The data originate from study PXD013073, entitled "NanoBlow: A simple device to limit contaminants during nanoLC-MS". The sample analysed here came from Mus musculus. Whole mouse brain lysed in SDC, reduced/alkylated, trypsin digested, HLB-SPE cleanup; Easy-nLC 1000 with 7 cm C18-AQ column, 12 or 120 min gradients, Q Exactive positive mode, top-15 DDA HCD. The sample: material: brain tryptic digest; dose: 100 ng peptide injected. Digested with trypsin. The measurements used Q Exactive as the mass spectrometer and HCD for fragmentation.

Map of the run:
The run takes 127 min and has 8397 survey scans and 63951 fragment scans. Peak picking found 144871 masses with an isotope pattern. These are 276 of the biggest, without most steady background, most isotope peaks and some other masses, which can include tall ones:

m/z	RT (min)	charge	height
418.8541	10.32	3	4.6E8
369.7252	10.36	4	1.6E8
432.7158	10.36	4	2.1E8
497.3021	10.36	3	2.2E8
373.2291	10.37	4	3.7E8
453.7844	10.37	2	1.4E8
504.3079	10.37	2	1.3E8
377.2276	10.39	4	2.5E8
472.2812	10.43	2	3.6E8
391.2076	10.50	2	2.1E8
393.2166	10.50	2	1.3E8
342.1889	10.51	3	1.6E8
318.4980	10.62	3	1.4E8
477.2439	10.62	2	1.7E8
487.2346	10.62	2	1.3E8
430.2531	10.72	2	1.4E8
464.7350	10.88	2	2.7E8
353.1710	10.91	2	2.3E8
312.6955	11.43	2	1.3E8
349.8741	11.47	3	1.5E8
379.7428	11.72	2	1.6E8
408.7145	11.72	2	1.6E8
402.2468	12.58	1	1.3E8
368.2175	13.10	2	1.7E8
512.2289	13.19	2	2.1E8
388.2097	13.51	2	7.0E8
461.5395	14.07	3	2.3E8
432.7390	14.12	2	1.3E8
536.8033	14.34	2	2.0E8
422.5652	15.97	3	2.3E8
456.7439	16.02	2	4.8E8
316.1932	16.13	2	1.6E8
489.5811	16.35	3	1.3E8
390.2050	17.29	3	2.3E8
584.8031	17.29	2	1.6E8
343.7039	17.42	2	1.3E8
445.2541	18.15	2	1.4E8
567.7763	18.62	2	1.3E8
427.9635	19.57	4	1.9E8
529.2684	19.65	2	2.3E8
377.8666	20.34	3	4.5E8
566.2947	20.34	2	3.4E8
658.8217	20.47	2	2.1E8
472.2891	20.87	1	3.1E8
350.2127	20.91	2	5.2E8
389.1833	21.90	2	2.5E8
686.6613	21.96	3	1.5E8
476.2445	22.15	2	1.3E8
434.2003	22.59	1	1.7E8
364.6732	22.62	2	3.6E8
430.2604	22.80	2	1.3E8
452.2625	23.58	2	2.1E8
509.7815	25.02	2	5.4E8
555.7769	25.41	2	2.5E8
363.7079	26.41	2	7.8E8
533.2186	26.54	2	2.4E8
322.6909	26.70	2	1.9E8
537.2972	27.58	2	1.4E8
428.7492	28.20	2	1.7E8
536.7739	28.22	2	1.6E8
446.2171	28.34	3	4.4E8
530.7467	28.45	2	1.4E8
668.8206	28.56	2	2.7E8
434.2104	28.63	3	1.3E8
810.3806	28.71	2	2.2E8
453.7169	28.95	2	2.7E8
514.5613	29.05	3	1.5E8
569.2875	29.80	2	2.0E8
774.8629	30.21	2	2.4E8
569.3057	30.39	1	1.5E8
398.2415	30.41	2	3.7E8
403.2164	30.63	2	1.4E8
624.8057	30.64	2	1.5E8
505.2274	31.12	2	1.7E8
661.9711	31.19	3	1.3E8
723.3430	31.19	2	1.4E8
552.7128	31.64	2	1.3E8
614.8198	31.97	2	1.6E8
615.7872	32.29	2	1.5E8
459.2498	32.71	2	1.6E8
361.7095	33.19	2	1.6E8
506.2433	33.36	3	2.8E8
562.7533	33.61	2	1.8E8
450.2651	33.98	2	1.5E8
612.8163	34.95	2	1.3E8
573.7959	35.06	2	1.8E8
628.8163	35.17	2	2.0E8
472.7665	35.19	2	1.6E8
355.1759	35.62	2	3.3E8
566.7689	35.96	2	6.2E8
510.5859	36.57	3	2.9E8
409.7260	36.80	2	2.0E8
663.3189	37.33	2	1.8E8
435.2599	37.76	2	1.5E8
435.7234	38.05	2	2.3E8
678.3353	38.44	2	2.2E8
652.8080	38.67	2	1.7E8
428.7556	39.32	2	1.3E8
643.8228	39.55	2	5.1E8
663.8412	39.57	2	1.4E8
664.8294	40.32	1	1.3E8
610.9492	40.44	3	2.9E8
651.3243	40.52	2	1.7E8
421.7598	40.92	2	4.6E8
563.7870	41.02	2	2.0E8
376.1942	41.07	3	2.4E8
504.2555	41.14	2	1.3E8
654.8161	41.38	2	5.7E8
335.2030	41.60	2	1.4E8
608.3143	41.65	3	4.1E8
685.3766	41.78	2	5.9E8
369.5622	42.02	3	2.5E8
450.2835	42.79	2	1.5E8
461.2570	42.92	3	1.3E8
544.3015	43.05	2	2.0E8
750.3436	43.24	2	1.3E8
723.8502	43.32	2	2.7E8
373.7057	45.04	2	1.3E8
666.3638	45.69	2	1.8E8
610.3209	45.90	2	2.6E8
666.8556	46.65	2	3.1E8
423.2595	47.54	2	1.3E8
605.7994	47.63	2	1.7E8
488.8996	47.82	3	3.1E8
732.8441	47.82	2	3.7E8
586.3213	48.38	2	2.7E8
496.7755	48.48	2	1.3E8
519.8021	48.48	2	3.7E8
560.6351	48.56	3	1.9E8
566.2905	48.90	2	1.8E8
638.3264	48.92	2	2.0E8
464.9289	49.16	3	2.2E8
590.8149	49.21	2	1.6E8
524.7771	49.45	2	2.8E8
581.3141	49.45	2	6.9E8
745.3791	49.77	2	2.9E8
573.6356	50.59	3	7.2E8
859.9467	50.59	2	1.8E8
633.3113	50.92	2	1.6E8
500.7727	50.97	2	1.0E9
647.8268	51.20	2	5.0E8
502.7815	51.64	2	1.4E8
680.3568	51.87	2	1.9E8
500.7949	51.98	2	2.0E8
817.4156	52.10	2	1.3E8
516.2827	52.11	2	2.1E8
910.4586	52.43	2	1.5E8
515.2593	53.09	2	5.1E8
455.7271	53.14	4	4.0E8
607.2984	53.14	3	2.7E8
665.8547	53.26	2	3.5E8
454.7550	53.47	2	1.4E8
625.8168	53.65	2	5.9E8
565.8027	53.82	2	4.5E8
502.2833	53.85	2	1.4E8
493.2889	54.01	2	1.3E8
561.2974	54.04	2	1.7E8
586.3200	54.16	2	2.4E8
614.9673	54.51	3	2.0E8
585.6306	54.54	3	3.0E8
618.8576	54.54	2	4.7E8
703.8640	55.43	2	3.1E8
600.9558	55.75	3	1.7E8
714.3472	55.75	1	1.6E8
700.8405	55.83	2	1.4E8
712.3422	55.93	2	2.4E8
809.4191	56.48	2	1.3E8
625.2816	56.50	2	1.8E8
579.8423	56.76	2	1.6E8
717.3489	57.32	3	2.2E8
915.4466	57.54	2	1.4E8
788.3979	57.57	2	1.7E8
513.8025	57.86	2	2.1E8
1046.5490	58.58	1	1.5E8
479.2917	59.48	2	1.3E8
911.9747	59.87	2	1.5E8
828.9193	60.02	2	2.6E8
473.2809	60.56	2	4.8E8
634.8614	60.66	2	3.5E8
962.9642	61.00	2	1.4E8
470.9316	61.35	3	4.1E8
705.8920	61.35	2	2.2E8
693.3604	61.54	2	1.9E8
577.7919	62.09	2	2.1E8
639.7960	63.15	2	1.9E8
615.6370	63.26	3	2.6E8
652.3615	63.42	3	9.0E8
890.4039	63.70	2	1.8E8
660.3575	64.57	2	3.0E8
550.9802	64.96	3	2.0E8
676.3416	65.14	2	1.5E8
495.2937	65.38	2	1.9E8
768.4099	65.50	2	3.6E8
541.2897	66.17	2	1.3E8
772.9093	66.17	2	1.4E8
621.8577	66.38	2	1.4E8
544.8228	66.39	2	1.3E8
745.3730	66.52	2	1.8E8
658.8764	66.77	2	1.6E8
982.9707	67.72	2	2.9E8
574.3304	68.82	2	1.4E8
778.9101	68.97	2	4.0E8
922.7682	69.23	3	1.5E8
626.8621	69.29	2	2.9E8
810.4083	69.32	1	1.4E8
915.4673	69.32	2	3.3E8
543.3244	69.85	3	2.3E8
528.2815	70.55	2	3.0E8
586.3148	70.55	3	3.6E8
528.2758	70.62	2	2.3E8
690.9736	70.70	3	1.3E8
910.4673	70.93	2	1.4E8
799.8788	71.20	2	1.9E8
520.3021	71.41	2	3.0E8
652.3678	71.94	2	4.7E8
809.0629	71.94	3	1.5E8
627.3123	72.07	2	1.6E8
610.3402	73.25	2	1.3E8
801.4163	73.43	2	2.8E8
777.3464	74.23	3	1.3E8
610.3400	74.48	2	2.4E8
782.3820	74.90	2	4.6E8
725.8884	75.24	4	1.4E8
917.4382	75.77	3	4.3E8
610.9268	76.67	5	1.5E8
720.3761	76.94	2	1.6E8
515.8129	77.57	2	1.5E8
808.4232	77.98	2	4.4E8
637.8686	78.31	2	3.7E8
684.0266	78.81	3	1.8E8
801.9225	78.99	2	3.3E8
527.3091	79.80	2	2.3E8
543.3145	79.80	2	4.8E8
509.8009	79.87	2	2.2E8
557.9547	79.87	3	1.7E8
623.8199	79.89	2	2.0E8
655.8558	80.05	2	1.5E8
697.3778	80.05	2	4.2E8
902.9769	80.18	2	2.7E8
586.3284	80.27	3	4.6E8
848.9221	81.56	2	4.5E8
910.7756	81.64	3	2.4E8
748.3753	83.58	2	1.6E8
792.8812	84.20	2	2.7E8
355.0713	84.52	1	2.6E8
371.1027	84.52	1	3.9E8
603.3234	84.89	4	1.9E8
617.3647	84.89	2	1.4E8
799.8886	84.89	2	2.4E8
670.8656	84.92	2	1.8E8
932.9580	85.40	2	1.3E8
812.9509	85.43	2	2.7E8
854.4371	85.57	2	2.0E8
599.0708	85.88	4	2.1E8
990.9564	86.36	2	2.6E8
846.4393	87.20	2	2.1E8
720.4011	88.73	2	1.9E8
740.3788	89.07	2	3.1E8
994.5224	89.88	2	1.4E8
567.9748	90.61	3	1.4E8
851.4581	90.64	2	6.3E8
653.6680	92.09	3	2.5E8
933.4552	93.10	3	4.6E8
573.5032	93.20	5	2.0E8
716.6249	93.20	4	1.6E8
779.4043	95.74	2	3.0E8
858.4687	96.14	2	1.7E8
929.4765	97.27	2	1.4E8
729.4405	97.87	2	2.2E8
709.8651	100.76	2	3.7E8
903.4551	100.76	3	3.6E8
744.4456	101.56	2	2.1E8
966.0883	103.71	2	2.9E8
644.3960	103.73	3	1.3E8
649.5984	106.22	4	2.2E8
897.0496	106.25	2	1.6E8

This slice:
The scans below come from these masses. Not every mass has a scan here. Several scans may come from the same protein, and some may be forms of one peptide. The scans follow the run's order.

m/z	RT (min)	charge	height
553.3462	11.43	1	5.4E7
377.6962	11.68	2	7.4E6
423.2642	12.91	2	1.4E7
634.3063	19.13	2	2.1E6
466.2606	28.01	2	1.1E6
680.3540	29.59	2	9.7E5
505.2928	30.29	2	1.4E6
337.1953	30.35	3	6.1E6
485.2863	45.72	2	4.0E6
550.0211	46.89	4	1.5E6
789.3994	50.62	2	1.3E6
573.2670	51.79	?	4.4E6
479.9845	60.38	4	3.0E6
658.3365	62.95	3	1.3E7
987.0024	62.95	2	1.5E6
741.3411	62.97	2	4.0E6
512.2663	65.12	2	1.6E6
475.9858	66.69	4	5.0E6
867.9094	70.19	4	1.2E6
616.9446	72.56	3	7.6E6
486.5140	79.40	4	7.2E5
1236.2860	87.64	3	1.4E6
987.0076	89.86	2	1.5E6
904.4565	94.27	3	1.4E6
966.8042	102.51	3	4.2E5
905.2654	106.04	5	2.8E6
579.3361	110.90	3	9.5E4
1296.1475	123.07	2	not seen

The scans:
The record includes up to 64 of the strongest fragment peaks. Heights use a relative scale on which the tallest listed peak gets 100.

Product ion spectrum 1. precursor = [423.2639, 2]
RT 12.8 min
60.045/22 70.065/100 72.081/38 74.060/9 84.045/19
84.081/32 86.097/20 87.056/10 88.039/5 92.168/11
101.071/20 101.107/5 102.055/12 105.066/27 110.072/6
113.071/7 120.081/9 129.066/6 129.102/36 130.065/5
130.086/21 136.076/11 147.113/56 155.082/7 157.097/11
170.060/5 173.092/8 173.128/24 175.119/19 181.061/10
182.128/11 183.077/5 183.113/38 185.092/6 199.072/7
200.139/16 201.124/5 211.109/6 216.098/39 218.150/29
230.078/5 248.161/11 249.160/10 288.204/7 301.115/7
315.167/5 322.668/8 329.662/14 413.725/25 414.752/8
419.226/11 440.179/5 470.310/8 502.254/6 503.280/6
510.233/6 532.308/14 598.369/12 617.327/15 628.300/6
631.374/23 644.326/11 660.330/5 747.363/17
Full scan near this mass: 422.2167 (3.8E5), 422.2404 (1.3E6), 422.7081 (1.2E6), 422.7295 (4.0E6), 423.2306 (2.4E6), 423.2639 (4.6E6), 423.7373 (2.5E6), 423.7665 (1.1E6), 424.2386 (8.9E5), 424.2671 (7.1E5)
Possible sequences:
* TNRLITK, low, 55%
* RLTVQTK, very low, 5%
Different peptides fit this precursor.
From: Dynein, axonemal, heavy chain 10 (Dnah10, D3YYQ8), if the peptide is right
Ion assignments, assuming the first:
a1	74.060
Imm-K-NH3	84.081
Imm-L/I	86.097
Imm-N	87.056
Imm-K	101.107
y1-H2O	129.102
y1-NH3	130.086
y1	147.113
b2-NH3	199.072
b2	216.098
y2	248.161
precursor-NH3^2+	414.752
b5	598.369

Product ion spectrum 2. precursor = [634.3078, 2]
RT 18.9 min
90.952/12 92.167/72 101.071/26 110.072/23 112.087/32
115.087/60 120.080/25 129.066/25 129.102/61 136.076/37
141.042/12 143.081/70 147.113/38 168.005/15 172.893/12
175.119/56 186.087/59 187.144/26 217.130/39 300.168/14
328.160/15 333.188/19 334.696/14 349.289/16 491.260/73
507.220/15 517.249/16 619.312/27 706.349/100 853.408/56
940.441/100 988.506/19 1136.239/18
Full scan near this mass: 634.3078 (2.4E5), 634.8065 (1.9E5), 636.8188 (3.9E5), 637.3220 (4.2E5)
Possible sequences:
* AAGQSFSQGTTGR, high, 99%
From: Catenin delta-2 (Ctnnd2, O35927)
Ion assignments:
Imm-Q	101.071
Imm-R-NH3	112.087
a2	115.087
Imm-F	120.080
int(AG)	129.066
b2	143.081
y1	175.119
int(GQ)	186.087
a4	300.168
b4	328.160
y3	333.188
y5	491.260
y6	619.312
y7	706.349
y8	853.408
y9	940.441

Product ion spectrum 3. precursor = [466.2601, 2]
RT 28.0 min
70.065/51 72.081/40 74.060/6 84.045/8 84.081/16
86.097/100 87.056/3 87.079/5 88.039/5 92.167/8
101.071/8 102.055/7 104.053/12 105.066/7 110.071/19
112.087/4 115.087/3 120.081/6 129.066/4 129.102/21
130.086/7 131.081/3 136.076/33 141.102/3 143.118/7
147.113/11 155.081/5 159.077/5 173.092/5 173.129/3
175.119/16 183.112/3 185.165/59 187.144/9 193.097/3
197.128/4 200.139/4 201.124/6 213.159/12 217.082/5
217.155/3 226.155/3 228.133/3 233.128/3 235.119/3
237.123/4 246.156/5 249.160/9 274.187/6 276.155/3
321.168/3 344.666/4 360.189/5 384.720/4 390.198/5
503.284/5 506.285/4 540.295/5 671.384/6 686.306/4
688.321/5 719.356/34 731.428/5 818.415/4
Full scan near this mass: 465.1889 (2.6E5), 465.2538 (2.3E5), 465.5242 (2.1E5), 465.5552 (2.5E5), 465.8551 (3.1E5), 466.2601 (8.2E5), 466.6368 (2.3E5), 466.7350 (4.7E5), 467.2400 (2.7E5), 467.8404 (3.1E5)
Possible sequences:
* LVSELNEK, high, 99%
From: Kinectin (Ktn1, Q61595)
Ion assignments:
Imm-V	72.081
Imm-E-H2O	84.045
Imm-K-NH3	84.081
Imm-L/I	86.097
Imm-N	87.056
Imm-E	102.055
y1-H2O	129.102
y1-NH3	130.086
y1	147.113
a2	185.165
int(LN-CO)	200.139
b2	213.159
int(SE)	217.082
int(LN)	228.133
y2	276.155
y3	390.198
y4	503.284
y6	719.356

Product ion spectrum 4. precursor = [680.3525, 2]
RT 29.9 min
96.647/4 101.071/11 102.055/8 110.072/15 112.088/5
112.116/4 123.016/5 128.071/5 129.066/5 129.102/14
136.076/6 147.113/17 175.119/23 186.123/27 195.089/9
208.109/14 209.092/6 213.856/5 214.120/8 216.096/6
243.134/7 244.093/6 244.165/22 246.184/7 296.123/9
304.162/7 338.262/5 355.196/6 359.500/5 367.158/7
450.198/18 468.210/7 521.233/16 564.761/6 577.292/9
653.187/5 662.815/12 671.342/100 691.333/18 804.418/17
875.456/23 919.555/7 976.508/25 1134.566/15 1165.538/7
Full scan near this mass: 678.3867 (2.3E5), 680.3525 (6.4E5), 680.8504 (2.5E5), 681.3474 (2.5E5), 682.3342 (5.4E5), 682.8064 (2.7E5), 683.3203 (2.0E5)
Possible sequences:
* QPSATALNTTAER, high, 99%
From: G protein-regulated inducer of neurite outgrowth 3 (Gprin3, Q8BWS5)
Ion assignments:
a1	101.071
Imm-E	102.055
Imm-R-NH3	112.088
y1	175.119
b2-H2O	208.109
b2-NH3	209.092
int(NT)	216.096
b3-NH3	296.123
y2	304.162
b4-NH3	367.158
b5-NH3	468.210
y5	577.292
precursor-H2O^2+	671.342
y6	691.333
y7	804.418
y8	875.456
y9	976.508
y11	1134.566

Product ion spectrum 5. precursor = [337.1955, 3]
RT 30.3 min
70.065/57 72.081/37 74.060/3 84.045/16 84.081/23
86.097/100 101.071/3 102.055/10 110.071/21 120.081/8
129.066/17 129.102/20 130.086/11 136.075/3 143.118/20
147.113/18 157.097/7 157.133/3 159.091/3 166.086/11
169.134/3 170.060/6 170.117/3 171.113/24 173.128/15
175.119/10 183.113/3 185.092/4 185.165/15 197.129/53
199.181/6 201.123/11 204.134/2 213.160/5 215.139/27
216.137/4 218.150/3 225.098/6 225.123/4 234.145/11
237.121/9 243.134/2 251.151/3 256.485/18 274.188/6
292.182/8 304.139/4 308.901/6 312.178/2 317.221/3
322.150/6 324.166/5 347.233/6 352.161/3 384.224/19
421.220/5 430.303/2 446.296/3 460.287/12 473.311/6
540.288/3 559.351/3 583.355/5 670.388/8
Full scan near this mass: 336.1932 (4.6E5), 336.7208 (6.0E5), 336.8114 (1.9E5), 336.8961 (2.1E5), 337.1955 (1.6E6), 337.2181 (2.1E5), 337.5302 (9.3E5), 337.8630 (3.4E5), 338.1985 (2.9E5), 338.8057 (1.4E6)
Possible sequences:
* EIPSHVLSK, high, 99%
From: Elongin-C (Eloc, P83940)
Ion assignments:
Imm-P	70.065
Imm-V	72.081
y1^2+	74.060
Imm-E-H2O	84.045
Imm-K-NH3	84.081
Imm-L/I	86.097
a1	102.055
Imm-H	110.071
y1-H2O	129.102
y1-NH3	130.086
y1	147.113
int(PS-CO)	157.097
int(LS-CO)	173.128
int(LS-H2O)	183.113
int(PS)	185.092
int(VL-CO)	185.165
int(LS)	201.123
int(VL)	213.160
a2	215.139
y2-H2O	216.137
int(SH)	225.098
b2-H2O	225.123
y2	234.145
b2	243.134
y7^3+	256.485
y5^2+	292.182
int(PSH-H2O)	304.139
int(PSH)	322.150
int(SHV)	324.166
y7^2+	384.224
int(PSHV)	421.220
y4	446.296
y5	583.355
y6	670.388

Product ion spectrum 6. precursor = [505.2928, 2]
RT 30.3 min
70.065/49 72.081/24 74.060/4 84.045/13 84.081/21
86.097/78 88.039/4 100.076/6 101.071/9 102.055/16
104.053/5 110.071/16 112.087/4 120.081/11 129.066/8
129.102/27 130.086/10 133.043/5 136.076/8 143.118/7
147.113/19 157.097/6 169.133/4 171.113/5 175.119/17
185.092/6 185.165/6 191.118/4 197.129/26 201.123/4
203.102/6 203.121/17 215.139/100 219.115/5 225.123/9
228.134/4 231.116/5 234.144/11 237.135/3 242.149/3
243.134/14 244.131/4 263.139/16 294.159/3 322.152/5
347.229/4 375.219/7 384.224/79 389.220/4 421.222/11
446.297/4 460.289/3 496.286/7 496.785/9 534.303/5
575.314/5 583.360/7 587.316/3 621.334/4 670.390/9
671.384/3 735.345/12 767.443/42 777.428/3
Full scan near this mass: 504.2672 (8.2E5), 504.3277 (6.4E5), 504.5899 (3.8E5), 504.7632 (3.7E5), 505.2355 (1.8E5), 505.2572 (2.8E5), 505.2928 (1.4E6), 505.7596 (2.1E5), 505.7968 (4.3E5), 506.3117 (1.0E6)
Same neutral mass as scan 5, in a different charge state and at about the same time. The peaks in common include that scan's b2, y1, y2, y4, y5, y6 and y7^2+.
Possible sequences:
* EIPSHVLSK, high, 99%
From: Elongin-C (Eloc, P83940)
Ion assignments:
Imm-P	70.065
Imm-V	72.081
Imm-E-H2O	84.045
Imm-K-NH3	84.081
Imm-L/I	86.097
a1	102.055
Imm-H	110.071
y1-H2O	129.102
y1-NH3	130.086
y1	147.113
int(PS-CO)	157.097
int(PS)	185.092
int(LS)	201.123
a2	215.139
b2-H2O	225.123
y2	234.144
int(HV)	237.135
b2	243.134
int(PSH)	322.152
y3	347.229
y7-H2O^2+	375.219
y7^2+	384.224
int(PSHV)	421.222
y4	446.297
precursor-H2O^2+	496.286
precursor-H2O^2+ isotope	496.785
int(PSHVL)	534.303
y5	583.360
int(PSHVLS)	621.334
y6	670.390
y7	767.443

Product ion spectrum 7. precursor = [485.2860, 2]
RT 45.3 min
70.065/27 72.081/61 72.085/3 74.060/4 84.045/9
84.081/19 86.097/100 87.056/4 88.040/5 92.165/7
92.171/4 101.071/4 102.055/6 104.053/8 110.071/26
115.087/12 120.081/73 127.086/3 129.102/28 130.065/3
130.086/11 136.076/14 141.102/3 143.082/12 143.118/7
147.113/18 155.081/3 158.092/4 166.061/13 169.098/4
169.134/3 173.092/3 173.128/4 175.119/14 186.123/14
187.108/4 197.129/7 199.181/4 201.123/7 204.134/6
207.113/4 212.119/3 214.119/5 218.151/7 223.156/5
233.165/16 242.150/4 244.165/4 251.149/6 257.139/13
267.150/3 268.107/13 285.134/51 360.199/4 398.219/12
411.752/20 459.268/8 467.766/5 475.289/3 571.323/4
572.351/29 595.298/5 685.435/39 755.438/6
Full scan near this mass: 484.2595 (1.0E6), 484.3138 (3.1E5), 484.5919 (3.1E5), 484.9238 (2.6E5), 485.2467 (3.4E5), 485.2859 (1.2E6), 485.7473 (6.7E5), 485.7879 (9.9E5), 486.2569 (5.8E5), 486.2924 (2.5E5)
Possible sequences:
* FHLLVANR, high, 99%
From: TOM1-like protein 2 (Tom1l2, Q5SRX1)
Ion assignments:
Imm-V	72.081
Imm-L/I	86.097
Imm-N	87.056
Imm-H	110.071
Imm-F	120.081
y1-NH3	158.092
y1	175.119
int(HL-CO)	223.156
int(HL)	251.149
a2	257.139
b2	285.134
y3	360.199
b3	398.219
y7^2+	411.752
y4	459.268
y5	572.351
y6	685.435

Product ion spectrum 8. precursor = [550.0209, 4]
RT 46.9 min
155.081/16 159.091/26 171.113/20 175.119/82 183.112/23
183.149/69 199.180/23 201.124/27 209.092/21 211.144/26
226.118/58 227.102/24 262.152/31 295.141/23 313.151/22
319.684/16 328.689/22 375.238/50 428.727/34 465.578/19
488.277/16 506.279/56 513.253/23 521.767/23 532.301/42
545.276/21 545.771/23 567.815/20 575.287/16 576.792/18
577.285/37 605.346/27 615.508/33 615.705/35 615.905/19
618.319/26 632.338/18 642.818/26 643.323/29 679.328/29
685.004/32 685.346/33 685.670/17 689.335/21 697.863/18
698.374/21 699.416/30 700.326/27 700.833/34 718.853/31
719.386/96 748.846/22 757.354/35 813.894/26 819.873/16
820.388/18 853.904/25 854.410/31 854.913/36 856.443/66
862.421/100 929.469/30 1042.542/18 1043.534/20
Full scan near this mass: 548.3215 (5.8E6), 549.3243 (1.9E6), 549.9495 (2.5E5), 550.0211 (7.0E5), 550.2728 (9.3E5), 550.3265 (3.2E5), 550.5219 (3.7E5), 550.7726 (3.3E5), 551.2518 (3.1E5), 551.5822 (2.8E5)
Possible sequences:
* GSSNKPLNDNQWHNVMISR, high, 99%
From: Neurexin-1 (Nrxn1, Q9CS84)
Ion assignments:
Imm-W	159.091
y1	175.119
int(IS-H2O)	183.112
int(PL-CO)	183.149
int(IS)	201.124
int(PL)	211.144
y2	262.152
y3	375.238
y7^2+	428.727
y4	506.279
y8-NH3^2+	513.253
y8^2+	521.767
precursor-NH3^4+	545.771
y14^3+	575.287
y9-H2O^2+	576.792
y9-NH3^2+	577.285
y5	605.346
y10^2+	642.818
y10^2+ isotope	643.323
y17^3+	685.004
y11^2+	700.326
y11^2+ isotope	700.833
y6	719.386
y12-NH3^2+	748.846
y12^2+	757.354
y13^2+	813.894
y14-NH3^2+	853.904
y14-NH3^2+ isotope	854.410
y14-NH3^2+ 2nd isotope	854.913
y7	856.443
y14^2+	862.421
y8	1042.542

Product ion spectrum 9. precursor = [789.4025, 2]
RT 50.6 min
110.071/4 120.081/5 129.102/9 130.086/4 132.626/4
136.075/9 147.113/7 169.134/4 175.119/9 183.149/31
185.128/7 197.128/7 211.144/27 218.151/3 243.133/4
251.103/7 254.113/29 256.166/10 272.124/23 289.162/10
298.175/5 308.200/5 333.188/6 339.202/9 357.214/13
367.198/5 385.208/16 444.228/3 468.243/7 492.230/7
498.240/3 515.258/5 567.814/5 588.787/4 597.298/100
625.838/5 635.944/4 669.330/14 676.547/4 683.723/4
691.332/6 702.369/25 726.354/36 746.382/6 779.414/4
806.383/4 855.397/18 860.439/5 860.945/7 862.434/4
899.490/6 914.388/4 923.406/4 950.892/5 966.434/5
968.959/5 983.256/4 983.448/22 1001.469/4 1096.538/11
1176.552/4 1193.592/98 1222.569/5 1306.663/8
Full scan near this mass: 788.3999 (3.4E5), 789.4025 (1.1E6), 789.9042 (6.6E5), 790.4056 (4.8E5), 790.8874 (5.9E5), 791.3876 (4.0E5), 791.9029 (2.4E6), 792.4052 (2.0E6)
Possible sequences:
* SSPLPLQEGPGPEGGR, high, 99%
From: Coronin-7 (Coro7, Q9D2V7)
Ion assignments:
y1	175.119
int(PL-CO)	183.149
int(PL)	211.144
b3-H2O	254.113
b3	272.124
y3	289.162
int(SPL)	298.175
int(PLQ)	339.202
a4	357.214
b4-H2O	367.198
b4	385.208
int(PLQE)	468.243
y10^2+	492.230
y5	515.258
y12-NH3^2+	588.787
y12^2+	597.298
y7	669.330
y14^2+	702.369
y8	726.354
y9	855.397
y10-NH3	966.434
y10	983.448
y11	1096.538
y12	1193.592
y13	1306.663

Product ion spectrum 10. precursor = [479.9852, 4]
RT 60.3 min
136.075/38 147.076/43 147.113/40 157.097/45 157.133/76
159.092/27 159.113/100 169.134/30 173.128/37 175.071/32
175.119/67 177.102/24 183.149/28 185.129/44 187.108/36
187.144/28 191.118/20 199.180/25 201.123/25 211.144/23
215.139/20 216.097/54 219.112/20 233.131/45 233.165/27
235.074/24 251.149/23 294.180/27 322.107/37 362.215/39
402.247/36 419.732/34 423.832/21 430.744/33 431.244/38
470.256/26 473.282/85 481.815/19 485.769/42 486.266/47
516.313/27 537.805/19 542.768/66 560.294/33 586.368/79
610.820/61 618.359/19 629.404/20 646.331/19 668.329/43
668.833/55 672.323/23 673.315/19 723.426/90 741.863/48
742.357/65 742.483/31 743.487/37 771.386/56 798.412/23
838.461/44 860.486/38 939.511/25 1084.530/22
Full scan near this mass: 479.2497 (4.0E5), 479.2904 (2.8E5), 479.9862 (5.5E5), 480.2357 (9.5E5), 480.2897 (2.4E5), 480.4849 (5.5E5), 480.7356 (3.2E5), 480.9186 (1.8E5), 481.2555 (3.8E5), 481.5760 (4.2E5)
Possible sequences:
* SSM(ox)LFDTMQHHLALNR, high, 99%
From: Microtubule-associated protein 1B (Map1b, P14873)
Ion assignments:
a2	147.076
b2	175.071
y1	175.119
b3	322.107
y6^2+	362.215
y3	402.247
y7^2+	430.744
y4	473.282
y8-NH3^2+	486.266
y9^2+	560.294
y5	586.368
y10^2+	610.820
y11^2+	668.329
y11^2+ isotope	668.833
y6	723.426
y12^2+	741.863
y13^2+	798.412
y7	860.486

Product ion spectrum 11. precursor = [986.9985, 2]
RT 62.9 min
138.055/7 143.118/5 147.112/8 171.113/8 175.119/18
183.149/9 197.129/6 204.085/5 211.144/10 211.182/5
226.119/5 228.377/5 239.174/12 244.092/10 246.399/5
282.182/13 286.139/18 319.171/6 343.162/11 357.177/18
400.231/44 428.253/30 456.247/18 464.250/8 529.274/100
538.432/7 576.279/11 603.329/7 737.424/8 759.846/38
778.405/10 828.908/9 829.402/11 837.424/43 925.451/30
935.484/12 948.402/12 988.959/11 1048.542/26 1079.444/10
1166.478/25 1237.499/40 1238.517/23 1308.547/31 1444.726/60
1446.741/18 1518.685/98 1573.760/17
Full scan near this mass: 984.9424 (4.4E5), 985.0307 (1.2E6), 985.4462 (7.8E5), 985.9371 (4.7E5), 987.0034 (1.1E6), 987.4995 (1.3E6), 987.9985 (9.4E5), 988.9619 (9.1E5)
Possible sequences:
* GLEGPWERPPPLDEPQR, fairly high, 90%
From: Protein phosphatase 1 regulatory subunit 1B (Ppp1r1b, Q60829)
Ion assignments:
a2	143.118
b2	171.113
y1	175.119
int(PL-CO)	183.149
int(PL)	211.144
int(PQ)	226.119
b4	357.177
y3	400.231
y4	529.274
y14-NH3^2+	828.908
y14-NH3^2+ isotope	829.402
y14^2+	837.424
b8	925.451
y9	1048.542
b13	1444.726
b14	1573.760

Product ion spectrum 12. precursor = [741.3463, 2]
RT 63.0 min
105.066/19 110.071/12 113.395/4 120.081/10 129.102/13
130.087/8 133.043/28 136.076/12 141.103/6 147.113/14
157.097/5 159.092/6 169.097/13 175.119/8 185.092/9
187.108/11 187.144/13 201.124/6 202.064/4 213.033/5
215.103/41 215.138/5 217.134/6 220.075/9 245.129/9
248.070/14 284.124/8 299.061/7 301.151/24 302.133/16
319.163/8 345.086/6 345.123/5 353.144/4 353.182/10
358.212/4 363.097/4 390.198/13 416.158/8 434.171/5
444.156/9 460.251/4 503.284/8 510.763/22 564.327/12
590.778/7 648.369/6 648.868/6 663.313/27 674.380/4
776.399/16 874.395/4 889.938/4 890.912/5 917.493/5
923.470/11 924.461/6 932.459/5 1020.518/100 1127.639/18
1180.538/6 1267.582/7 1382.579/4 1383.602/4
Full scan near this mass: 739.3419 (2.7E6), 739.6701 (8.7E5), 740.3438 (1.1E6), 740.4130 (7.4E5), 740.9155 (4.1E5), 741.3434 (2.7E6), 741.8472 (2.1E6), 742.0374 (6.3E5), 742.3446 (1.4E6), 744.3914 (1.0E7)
Possible sequences:
* VDSC(cam)PFIC(cam)LGGEK, high, 99%
From: Microtubule-associated protein (Map4, E9PZ43)
Ion assignments:
Imm-F	120.081
y1-H2O	129.102
y1-NH3	130.087
Imm-C(cam)	133.043
y1	147.113
a2	187.108
b2	215.103
int(PF-CO)	217.134
int(SC(cam)-CO)	220.075
int(PF)	245.129
int(SC(cam))	248.070
b3-H2O	284.124
b3	302.133
int(DSC(cam)-H2O)	345.086
int(SC(cam)P)	345.123
int(PFI)	358.212
int(DSC(cam))	363.097
y4	390.198
b4-H2O	444.156
y5	503.284
y9^2+	510.763
y10^2+	590.778
y6	663.313
y7	776.399
y8	923.470
y9	1020.518
y11	1267.582

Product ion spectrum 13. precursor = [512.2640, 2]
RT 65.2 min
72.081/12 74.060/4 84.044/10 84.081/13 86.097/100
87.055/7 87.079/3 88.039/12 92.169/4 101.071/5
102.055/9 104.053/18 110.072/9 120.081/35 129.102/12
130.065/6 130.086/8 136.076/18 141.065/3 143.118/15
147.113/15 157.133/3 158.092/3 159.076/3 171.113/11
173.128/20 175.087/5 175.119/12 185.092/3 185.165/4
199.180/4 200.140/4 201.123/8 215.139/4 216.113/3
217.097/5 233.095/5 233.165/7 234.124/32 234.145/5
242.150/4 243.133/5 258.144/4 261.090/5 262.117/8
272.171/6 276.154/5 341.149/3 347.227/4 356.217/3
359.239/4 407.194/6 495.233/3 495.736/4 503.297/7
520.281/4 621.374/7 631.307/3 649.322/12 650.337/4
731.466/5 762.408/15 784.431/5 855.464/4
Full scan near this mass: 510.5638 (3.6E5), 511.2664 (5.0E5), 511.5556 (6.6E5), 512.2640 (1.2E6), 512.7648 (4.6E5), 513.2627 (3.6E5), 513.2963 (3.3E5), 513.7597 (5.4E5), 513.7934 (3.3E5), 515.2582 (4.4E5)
Possible sequences:
* NFIELMEK, high, 99%
From: Voltage-dependent calcium channel subunit alpha-2/delta-2 (Cacna2d2, Q6PHS9)
Ion assignments:
Imm-E-H2O	84.044
Imm-K-NH3	84.081
Imm-L/I	86.097
a1	87.055
Imm-E	102.055
Imm-M	104.053
Imm-F	120.081
y1-H2O	129.102
y1-NH3	130.086
y1	147.113
int(IE-CO)	215.139
int(ME-CO)	233.095
a2	234.124
int(IE)	243.133
y2-H2O	258.144
int(ME)	261.090
b2	262.117
y2	276.154
int(IEL)	356.217
y3	407.194
y4	520.281
y5-H2O	631.307
y5	649.322
y6	762.408

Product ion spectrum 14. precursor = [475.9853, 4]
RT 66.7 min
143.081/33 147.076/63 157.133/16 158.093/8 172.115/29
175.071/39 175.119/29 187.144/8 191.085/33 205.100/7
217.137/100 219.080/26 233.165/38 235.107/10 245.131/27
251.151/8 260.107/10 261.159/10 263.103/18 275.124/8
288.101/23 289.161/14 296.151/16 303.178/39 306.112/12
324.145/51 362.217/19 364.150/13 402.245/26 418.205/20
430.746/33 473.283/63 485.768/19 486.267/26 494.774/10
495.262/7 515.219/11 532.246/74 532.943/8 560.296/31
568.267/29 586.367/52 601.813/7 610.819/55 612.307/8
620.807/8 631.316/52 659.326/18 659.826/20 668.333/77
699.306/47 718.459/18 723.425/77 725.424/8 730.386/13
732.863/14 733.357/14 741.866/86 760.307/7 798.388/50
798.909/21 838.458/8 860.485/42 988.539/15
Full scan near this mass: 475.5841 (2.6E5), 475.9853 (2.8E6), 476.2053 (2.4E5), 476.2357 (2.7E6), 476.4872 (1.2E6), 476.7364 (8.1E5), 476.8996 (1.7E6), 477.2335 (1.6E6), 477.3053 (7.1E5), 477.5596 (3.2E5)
Against scan 10, this peptide measures about 16.00 Da lighter. The peaks in common include that scan's y6, y6^2+, y7, y7^2+, y9^2+, y10^2+, y11^2+ and y12^2+. Shifted by that mass: scan 10's b3 to 306.112.
Possible sequences:
* SSMLFDTMQHHLALNR, high, 99%
From: Microtubule-associated protein 1B (Map1b, P14873)
Ion assignments:
a2	147.076
y1-NH3	158.093
b2	175.071
y1	175.119
int(SM-CO)	191.085
int(ML-CO)	217.137
int(SM)	219.080
int(LF-CO)	233.165
int(FD-CO)	235.107
int(ML)	245.131
int(HL)	251.151
int(MQ)	260.107
int(LF)	261.159
int(FD)	263.103
int(HH)	275.124
b3-H2O	288.101
y2	289.161
b3	306.112
y6^2+	362.217
int(FDT)	364.150
y3	402.245
y7^2+	430.746
y4	473.283
y8^2+	494.774
y9^2+	560.296
y5	586.367
y10-H2O^2+	601.813
y10^2+	610.819
y11-H2O^2+	659.326
y11-NH3^2+	659.826
y11^2+	668.333
y6	723.425
y12-H2O^2+	732.863
y12-NH3^2+	733.357
y12^2+	741.866
y7	860.485
y8	988.539

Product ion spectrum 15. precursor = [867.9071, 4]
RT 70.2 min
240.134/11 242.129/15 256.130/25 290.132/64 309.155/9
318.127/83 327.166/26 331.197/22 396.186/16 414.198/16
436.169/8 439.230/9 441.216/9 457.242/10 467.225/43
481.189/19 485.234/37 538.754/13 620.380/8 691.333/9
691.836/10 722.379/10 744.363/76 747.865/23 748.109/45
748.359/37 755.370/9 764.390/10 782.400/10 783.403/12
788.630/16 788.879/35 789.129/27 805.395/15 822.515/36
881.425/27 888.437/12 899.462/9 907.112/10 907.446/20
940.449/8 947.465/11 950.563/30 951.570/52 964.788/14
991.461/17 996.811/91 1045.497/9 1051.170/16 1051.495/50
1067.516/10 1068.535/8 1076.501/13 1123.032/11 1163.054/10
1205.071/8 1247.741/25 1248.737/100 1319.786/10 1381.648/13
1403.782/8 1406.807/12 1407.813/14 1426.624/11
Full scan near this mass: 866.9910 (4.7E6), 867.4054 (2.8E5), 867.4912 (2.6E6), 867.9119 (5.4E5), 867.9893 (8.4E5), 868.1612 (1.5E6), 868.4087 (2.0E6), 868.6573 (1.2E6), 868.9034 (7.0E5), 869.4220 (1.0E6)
Possible sequences:
* WMYPGDGPLQSNDKEQLQAGWSVHPGAQTDR, fairly high, 90%
From: Rabphilin-3A (Rph3a, P47708)
Ion assignments:
a2	290.132
b2	318.127
y8^2+	441.216
b3	481.189
y13^2+	691.333
y13^2+ isotope	691.836
y7	744.363
y14^2+	755.370
y29^4+	788.630
y29^4+ isotope	788.879
y29^4+ 2nd isotope	789.129
y8	881.425
y25^3+	907.112
y25^3+ isotope	907.446
y17^2+	940.449
y28^3+	996.811
y29^3+	1051.170
y29^3+ isotope	1051.495
y10	1067.516
y13	1381.648

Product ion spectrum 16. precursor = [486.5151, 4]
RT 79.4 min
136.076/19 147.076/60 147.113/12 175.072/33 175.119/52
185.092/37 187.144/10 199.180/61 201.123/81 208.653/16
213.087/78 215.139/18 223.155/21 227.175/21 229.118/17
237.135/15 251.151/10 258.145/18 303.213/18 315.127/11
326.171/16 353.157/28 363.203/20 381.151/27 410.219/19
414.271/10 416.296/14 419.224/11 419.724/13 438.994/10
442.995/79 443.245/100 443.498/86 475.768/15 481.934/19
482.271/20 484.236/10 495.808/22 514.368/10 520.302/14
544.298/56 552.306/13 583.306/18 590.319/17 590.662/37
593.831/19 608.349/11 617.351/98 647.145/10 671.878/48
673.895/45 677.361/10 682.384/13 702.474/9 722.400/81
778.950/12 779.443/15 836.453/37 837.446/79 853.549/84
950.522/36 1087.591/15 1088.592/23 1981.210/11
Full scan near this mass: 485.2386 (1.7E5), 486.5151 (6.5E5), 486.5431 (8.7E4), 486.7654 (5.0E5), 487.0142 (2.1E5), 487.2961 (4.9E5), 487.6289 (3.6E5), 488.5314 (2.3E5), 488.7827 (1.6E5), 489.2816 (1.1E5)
Possible sequences:
* SSPDLTGVVHIYEELKR, high, 99%
From: TOM1-like protein 2 (Tom1l2, Q5SRX1)
Ion assignments:
Imm-Y	136.076
a2	147.076
b2	175.072
y1	175.119
y3^2+	208.653
int(TGV)	258.145
y2	303.213
int(PDL)	326.171
y8^3+	363.203
y6-H2O^2+	410.219
y3	416.296
y6^2+	419.224
y15^4+	442.995
y15^4+ isotope	443.245
y15^4+ 2nd isotope	443.498
y7^2+	475.768
y12^3+	481.934
y12^3+ isotope	482.271
int(PDLTG)	484.236
y8^2+	544.298
int(PDLTGV)	583.306
b16^3+	590.319
y9^2+	593.831
y11^2+	671.878
y12^2+	722.400
y13^2+	778.950
y14^2+	836.453
y6	837.446
y7	950.522
y8	1087.591

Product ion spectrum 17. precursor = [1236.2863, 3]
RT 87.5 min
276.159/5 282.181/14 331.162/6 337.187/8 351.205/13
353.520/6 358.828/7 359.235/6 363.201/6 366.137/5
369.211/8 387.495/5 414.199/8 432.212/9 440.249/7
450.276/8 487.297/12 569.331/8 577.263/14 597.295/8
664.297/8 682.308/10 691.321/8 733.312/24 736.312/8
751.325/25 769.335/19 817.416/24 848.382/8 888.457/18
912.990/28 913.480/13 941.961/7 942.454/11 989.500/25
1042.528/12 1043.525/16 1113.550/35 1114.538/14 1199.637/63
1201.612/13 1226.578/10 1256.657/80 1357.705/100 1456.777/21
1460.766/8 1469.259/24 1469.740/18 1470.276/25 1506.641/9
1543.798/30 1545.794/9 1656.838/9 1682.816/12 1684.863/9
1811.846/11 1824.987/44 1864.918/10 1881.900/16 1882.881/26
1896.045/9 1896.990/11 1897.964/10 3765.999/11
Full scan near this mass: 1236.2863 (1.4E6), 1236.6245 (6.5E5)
Possible sequences:
* TTAGTYSSPPPASYSTLQAPALSVTGPITANSEQIAR via the M+1 peak, low, 55%
* TTAGTYSSPPPASYSTLQ(deam)APALSVTGPITANSEQIAR, very low, 30%
A deamidated peptide is hard to tell from a heavier isotope of the unmodified one.
From: TOM1-like protein 2 (Tom1l2, Q5SRX1)
Ion assignments, assuming the first:
int(PAL)	282.181
b4	331.162
y3	359.235
int(PPPA)	363.201
int(PALS)	369.211
b5-H2O	414.199
b5	432.212
y4	487.297
int(PALSVT)	569.331
b6-H2O	577.263
b7-H2O	664.297
b7	682.308
b8-H2O	751.325
b8	769.335
y7	817.416
b9-H2O	848.382
y8	888.457
y18^2+	912.990
y9	989.500
y11	1199.637
y12	1256.657
y13	1357.705
y14	1456.777
y29-NH3^2+	1460.766
y29^2+	1469.259
y15	1543.798
b17	1682.816
y18	1824.987
b19	1881.900
y19	1896.045

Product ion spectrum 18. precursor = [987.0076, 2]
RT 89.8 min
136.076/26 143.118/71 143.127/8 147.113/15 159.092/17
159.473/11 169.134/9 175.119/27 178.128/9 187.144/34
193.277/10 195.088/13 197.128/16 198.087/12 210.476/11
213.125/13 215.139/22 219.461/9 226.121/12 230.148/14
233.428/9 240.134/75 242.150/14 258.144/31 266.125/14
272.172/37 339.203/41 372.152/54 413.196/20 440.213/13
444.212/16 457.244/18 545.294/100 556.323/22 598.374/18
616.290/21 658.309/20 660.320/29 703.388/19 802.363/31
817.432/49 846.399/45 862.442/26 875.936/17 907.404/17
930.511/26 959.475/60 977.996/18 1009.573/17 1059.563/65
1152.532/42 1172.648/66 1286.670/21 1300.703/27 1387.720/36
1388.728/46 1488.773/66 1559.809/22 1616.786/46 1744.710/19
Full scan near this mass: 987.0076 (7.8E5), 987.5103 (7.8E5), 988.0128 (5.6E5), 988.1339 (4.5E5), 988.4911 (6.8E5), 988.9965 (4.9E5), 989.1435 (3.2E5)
Possible sequences:
* AANDITSQLEINFGNLPR, high, 99%
From: Intracellular hyaluronan-binding protein 4 (Habp4, Q9JKS5)
Ion assignments:
y1	175.119
y2	272.172
b4	372.152
int(NDIT)	444.212
y5	556.323
y6	703.388
y7	817.432
y8	930.511
precursor-H2O^2+	977.996
y9	1059.563
y10	1172.648
y11	1300.703
y12	1387.720
y12 isotope	1388.728
y13	1488.773

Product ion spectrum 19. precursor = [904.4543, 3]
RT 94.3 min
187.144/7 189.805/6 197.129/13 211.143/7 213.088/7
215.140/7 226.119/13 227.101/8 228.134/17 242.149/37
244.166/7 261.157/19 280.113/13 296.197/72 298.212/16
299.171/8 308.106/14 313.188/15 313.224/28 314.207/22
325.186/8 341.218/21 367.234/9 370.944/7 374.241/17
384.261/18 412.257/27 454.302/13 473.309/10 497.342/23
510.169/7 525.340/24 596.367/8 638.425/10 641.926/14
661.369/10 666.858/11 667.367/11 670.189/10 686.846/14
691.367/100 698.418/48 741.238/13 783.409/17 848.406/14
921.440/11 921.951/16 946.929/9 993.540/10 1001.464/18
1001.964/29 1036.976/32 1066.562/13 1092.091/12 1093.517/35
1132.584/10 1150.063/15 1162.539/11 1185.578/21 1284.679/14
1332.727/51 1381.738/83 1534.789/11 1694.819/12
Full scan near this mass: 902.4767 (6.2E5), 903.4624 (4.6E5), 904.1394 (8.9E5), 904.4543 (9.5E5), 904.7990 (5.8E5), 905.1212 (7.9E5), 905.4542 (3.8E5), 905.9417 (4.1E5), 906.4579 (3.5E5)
Possible sequences:
* ALGVALLAC(cam)FC(cam)SDPELASHPQVLNK via the M+1 peak, fairly high, 90%
From: Neurochondrin (Ncdn, Q9Z0E0)
Ion assignments:
int(GVA)	228.134
b3	242.149
y2	261.157
int(ALL)	298.212
a4	313.224
int(PQV)	325.186
b4	341.218
y3	374.241
a5	384.261
b5	412.257
y4	473.309
a6	497.342
b6	525.340
b7	638.425
y12^2+	666.858
y6	698.418
y16^2+	921.440
y9	993.540
y17^2+	1001.464
y17^2+ isotope	1001.964
y18^2+	1036.976
y19^2+	1093.517
y20^2+	1150.063
y21^2+	1185.578
y12	1332.727
y14	1534.789
y15	1694.819

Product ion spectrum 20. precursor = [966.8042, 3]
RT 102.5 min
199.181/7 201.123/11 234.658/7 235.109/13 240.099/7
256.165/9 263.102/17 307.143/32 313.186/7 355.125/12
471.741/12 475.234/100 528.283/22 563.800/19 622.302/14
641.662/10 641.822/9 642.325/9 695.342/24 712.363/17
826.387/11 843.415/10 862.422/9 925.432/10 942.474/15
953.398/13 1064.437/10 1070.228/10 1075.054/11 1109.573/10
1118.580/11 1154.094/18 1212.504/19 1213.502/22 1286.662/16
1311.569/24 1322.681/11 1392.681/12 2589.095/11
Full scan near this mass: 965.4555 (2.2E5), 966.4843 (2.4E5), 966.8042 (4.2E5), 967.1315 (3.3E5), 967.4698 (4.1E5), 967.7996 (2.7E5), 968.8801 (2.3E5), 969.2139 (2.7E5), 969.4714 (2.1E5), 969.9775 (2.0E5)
Possible sequences:
* QQDLNIMVLASSSTVVMQDESFPAC(cam)K, fairly high, 90%
From: Microtubule-associated protein 1B (Map1b, P14873)
Ion assignments:
int(TV)	201.123
int(SF)	235.109
b2-NH3	240.099
y2	307.143
b3-NH3	355.125
y4	475.234
y5	622.302
b6-NH3	695.342
b6	712.363
b7-NH3	826.387
b7	843.415
b8	942.474
y8	953.398
y9-NH3	1064.437
b10-NH3	1109.573
y10	1212.504
y10 isotope	1213.502
y11	1311.569

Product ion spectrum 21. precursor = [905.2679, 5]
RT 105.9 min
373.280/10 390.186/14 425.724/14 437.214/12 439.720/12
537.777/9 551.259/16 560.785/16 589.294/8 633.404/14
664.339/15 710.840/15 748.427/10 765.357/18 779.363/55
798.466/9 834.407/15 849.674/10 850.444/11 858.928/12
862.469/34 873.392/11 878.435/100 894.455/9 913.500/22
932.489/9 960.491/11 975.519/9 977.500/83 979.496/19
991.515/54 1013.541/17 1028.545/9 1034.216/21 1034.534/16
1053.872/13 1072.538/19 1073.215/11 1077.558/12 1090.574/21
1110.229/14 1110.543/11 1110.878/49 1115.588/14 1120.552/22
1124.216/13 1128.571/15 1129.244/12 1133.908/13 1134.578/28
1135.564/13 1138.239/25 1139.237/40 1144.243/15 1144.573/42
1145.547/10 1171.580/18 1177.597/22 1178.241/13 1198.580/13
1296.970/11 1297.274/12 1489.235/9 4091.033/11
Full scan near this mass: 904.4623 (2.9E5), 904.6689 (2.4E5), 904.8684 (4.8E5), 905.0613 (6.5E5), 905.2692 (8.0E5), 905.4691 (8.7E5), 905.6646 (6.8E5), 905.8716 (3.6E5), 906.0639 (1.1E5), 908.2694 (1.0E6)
Possible sequences:
* NLLEM(ox)TFEC(cam)QNLGKLTTVQIGHDNSGLLAKWLVDC(cam)VMVR via the M+3 peak, very low, 35%
* N(deam)LLEM(ox)TFEC(cam)QNLGKLTTVQIGHDNSGLLAKWLVDC(cam)VMVR via the M+2 peak, very low, 10%
A deamidated peptide is hard to tell from a heavier isotope of the unmodified one.
From: DENN domain-containing protein 5B (Dennd5b, A2RSQ0), if the peptide is right
Ion assignments, assuming the first:
y6^2+	390.186
y7^2+	439.720
y9^2+	589.294
y5	664.339
y6	779.363
y7	878.435
y8	991.515
b19-NH3^2+	1110.543
y9	1177.597

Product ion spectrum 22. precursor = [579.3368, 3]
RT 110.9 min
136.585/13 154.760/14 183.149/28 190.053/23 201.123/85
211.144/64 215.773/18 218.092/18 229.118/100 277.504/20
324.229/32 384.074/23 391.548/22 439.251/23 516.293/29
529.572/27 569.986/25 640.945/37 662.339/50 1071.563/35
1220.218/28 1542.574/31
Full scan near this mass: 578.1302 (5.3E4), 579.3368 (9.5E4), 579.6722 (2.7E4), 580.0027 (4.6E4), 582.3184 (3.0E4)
Possible sequences:
* DLLPLLPGAIAGEIESK, fairly high, 90%
From: Integrin beta-8 (Itgb8, Q0VBD0)
Ion assignments:
a2	201.123
b2	229.118
int(LLP)	324.229
b4	439.251
y6	662.339
y11	1071.563

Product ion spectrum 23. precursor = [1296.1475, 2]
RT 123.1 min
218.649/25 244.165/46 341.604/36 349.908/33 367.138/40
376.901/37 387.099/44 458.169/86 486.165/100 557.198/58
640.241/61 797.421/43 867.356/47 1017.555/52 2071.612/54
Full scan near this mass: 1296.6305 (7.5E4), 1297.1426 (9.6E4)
Possible sequences:
* C(cam)EN(-nh3)VATLDPITFETPESFISLPK, low, 40%
From: Neurexin-1 (Nrxn1, Q9CS84), if the peptide is right
Ion assignments:
y2	244.165
b3	387.099
a4	458.169
b4	486.165
b5	557.198
b6-H2O	640.241
y9	1017.555

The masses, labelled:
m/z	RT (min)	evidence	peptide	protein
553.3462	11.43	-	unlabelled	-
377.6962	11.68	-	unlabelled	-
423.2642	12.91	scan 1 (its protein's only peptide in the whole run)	TNRLITK (uncertain)	Dnah10, if the peptide is right (rests on one peptide)
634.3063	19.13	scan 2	AAGQSFSQGTTGR	Ctnnd2
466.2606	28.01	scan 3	LVSELNEK	Ktn1
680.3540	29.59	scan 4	QPSATALNTTAER	Gprin3
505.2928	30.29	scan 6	EIPSHVLSK	Eloc
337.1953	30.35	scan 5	EIPSHVLSK	Eloc
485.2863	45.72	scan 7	FHLLVANR	Tom1l2
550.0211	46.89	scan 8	GSSNKPLNDNQWHNVMISR	Nrxn1
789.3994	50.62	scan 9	SSPLPLQEGPGPEGGR	Coro7
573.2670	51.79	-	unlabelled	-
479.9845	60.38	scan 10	SSM(ox)LFDTMQHHLALNR	Map1b
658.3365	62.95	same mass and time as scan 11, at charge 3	GLEGPWERPPPLDEPQR	Ppp1r1b
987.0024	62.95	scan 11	GLEGPWERPPPLDEPQR	Ppp1r1b
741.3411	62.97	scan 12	VDSC(cam)PFIC(cam)LGGEK	Map4
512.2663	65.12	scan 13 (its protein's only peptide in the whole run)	NFIELMEK	Cacna2d2 (rests on one peptide)
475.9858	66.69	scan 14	SSMLFDTMQHHLALNR	Map1b
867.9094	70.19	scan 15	WMYPGDGPLQSNDKEQLQAGWSVHPGAQTDR	Rph3a
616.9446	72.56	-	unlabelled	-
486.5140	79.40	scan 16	SSPDLTGVVHIYEELKR	Tom1l2
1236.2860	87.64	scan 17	TTAGTYSSPPPASYSTLQAPALSVTGPITANSEQIAR via the M+1 peak (uncertain)	Tom1l2
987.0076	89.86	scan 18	AANDITSQLEINFGNLPR	Habp4
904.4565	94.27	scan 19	ALGVALLAC(cam)FC(cam)SDPELASHPQVLNK via the M+1 peak	Ncdn
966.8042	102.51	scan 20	QQDLNIMVLASSSTVVMQDESFPAC(cam)K	Map1b
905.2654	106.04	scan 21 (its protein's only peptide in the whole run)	NLLEM(ox)TFEC(cam)QNLGKLTTVQIGHDNSGLLAKWLVDC(cam)VMVR via the M+3 peak (only a guess)	Dennd5b, if the peptide is right (rests on one peptide)
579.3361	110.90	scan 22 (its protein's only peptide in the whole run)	DLLPLLPGAIAGEIESK	Itgb8 (rests on one peptide)
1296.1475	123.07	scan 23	C(cam)EN(-nh3)VATLDPITFETPESFISLPK (only a guess)	Nrxn1, if the peptide is right

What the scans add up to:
- Scans 7, 16 and 17: 3 peptides of TOM1-like protein 2 (Tom1l2, Q5SRX1). These scans cover residues 85-92, 130-146 and 187-223 of its 507 residues.
- Scans 10, 14 and 20: 2 peptides of Microtubule-associated protein 1B (Map1b, P14873). These scans cover residues 1830-1845 and 2436-2461 of its 2464 residues.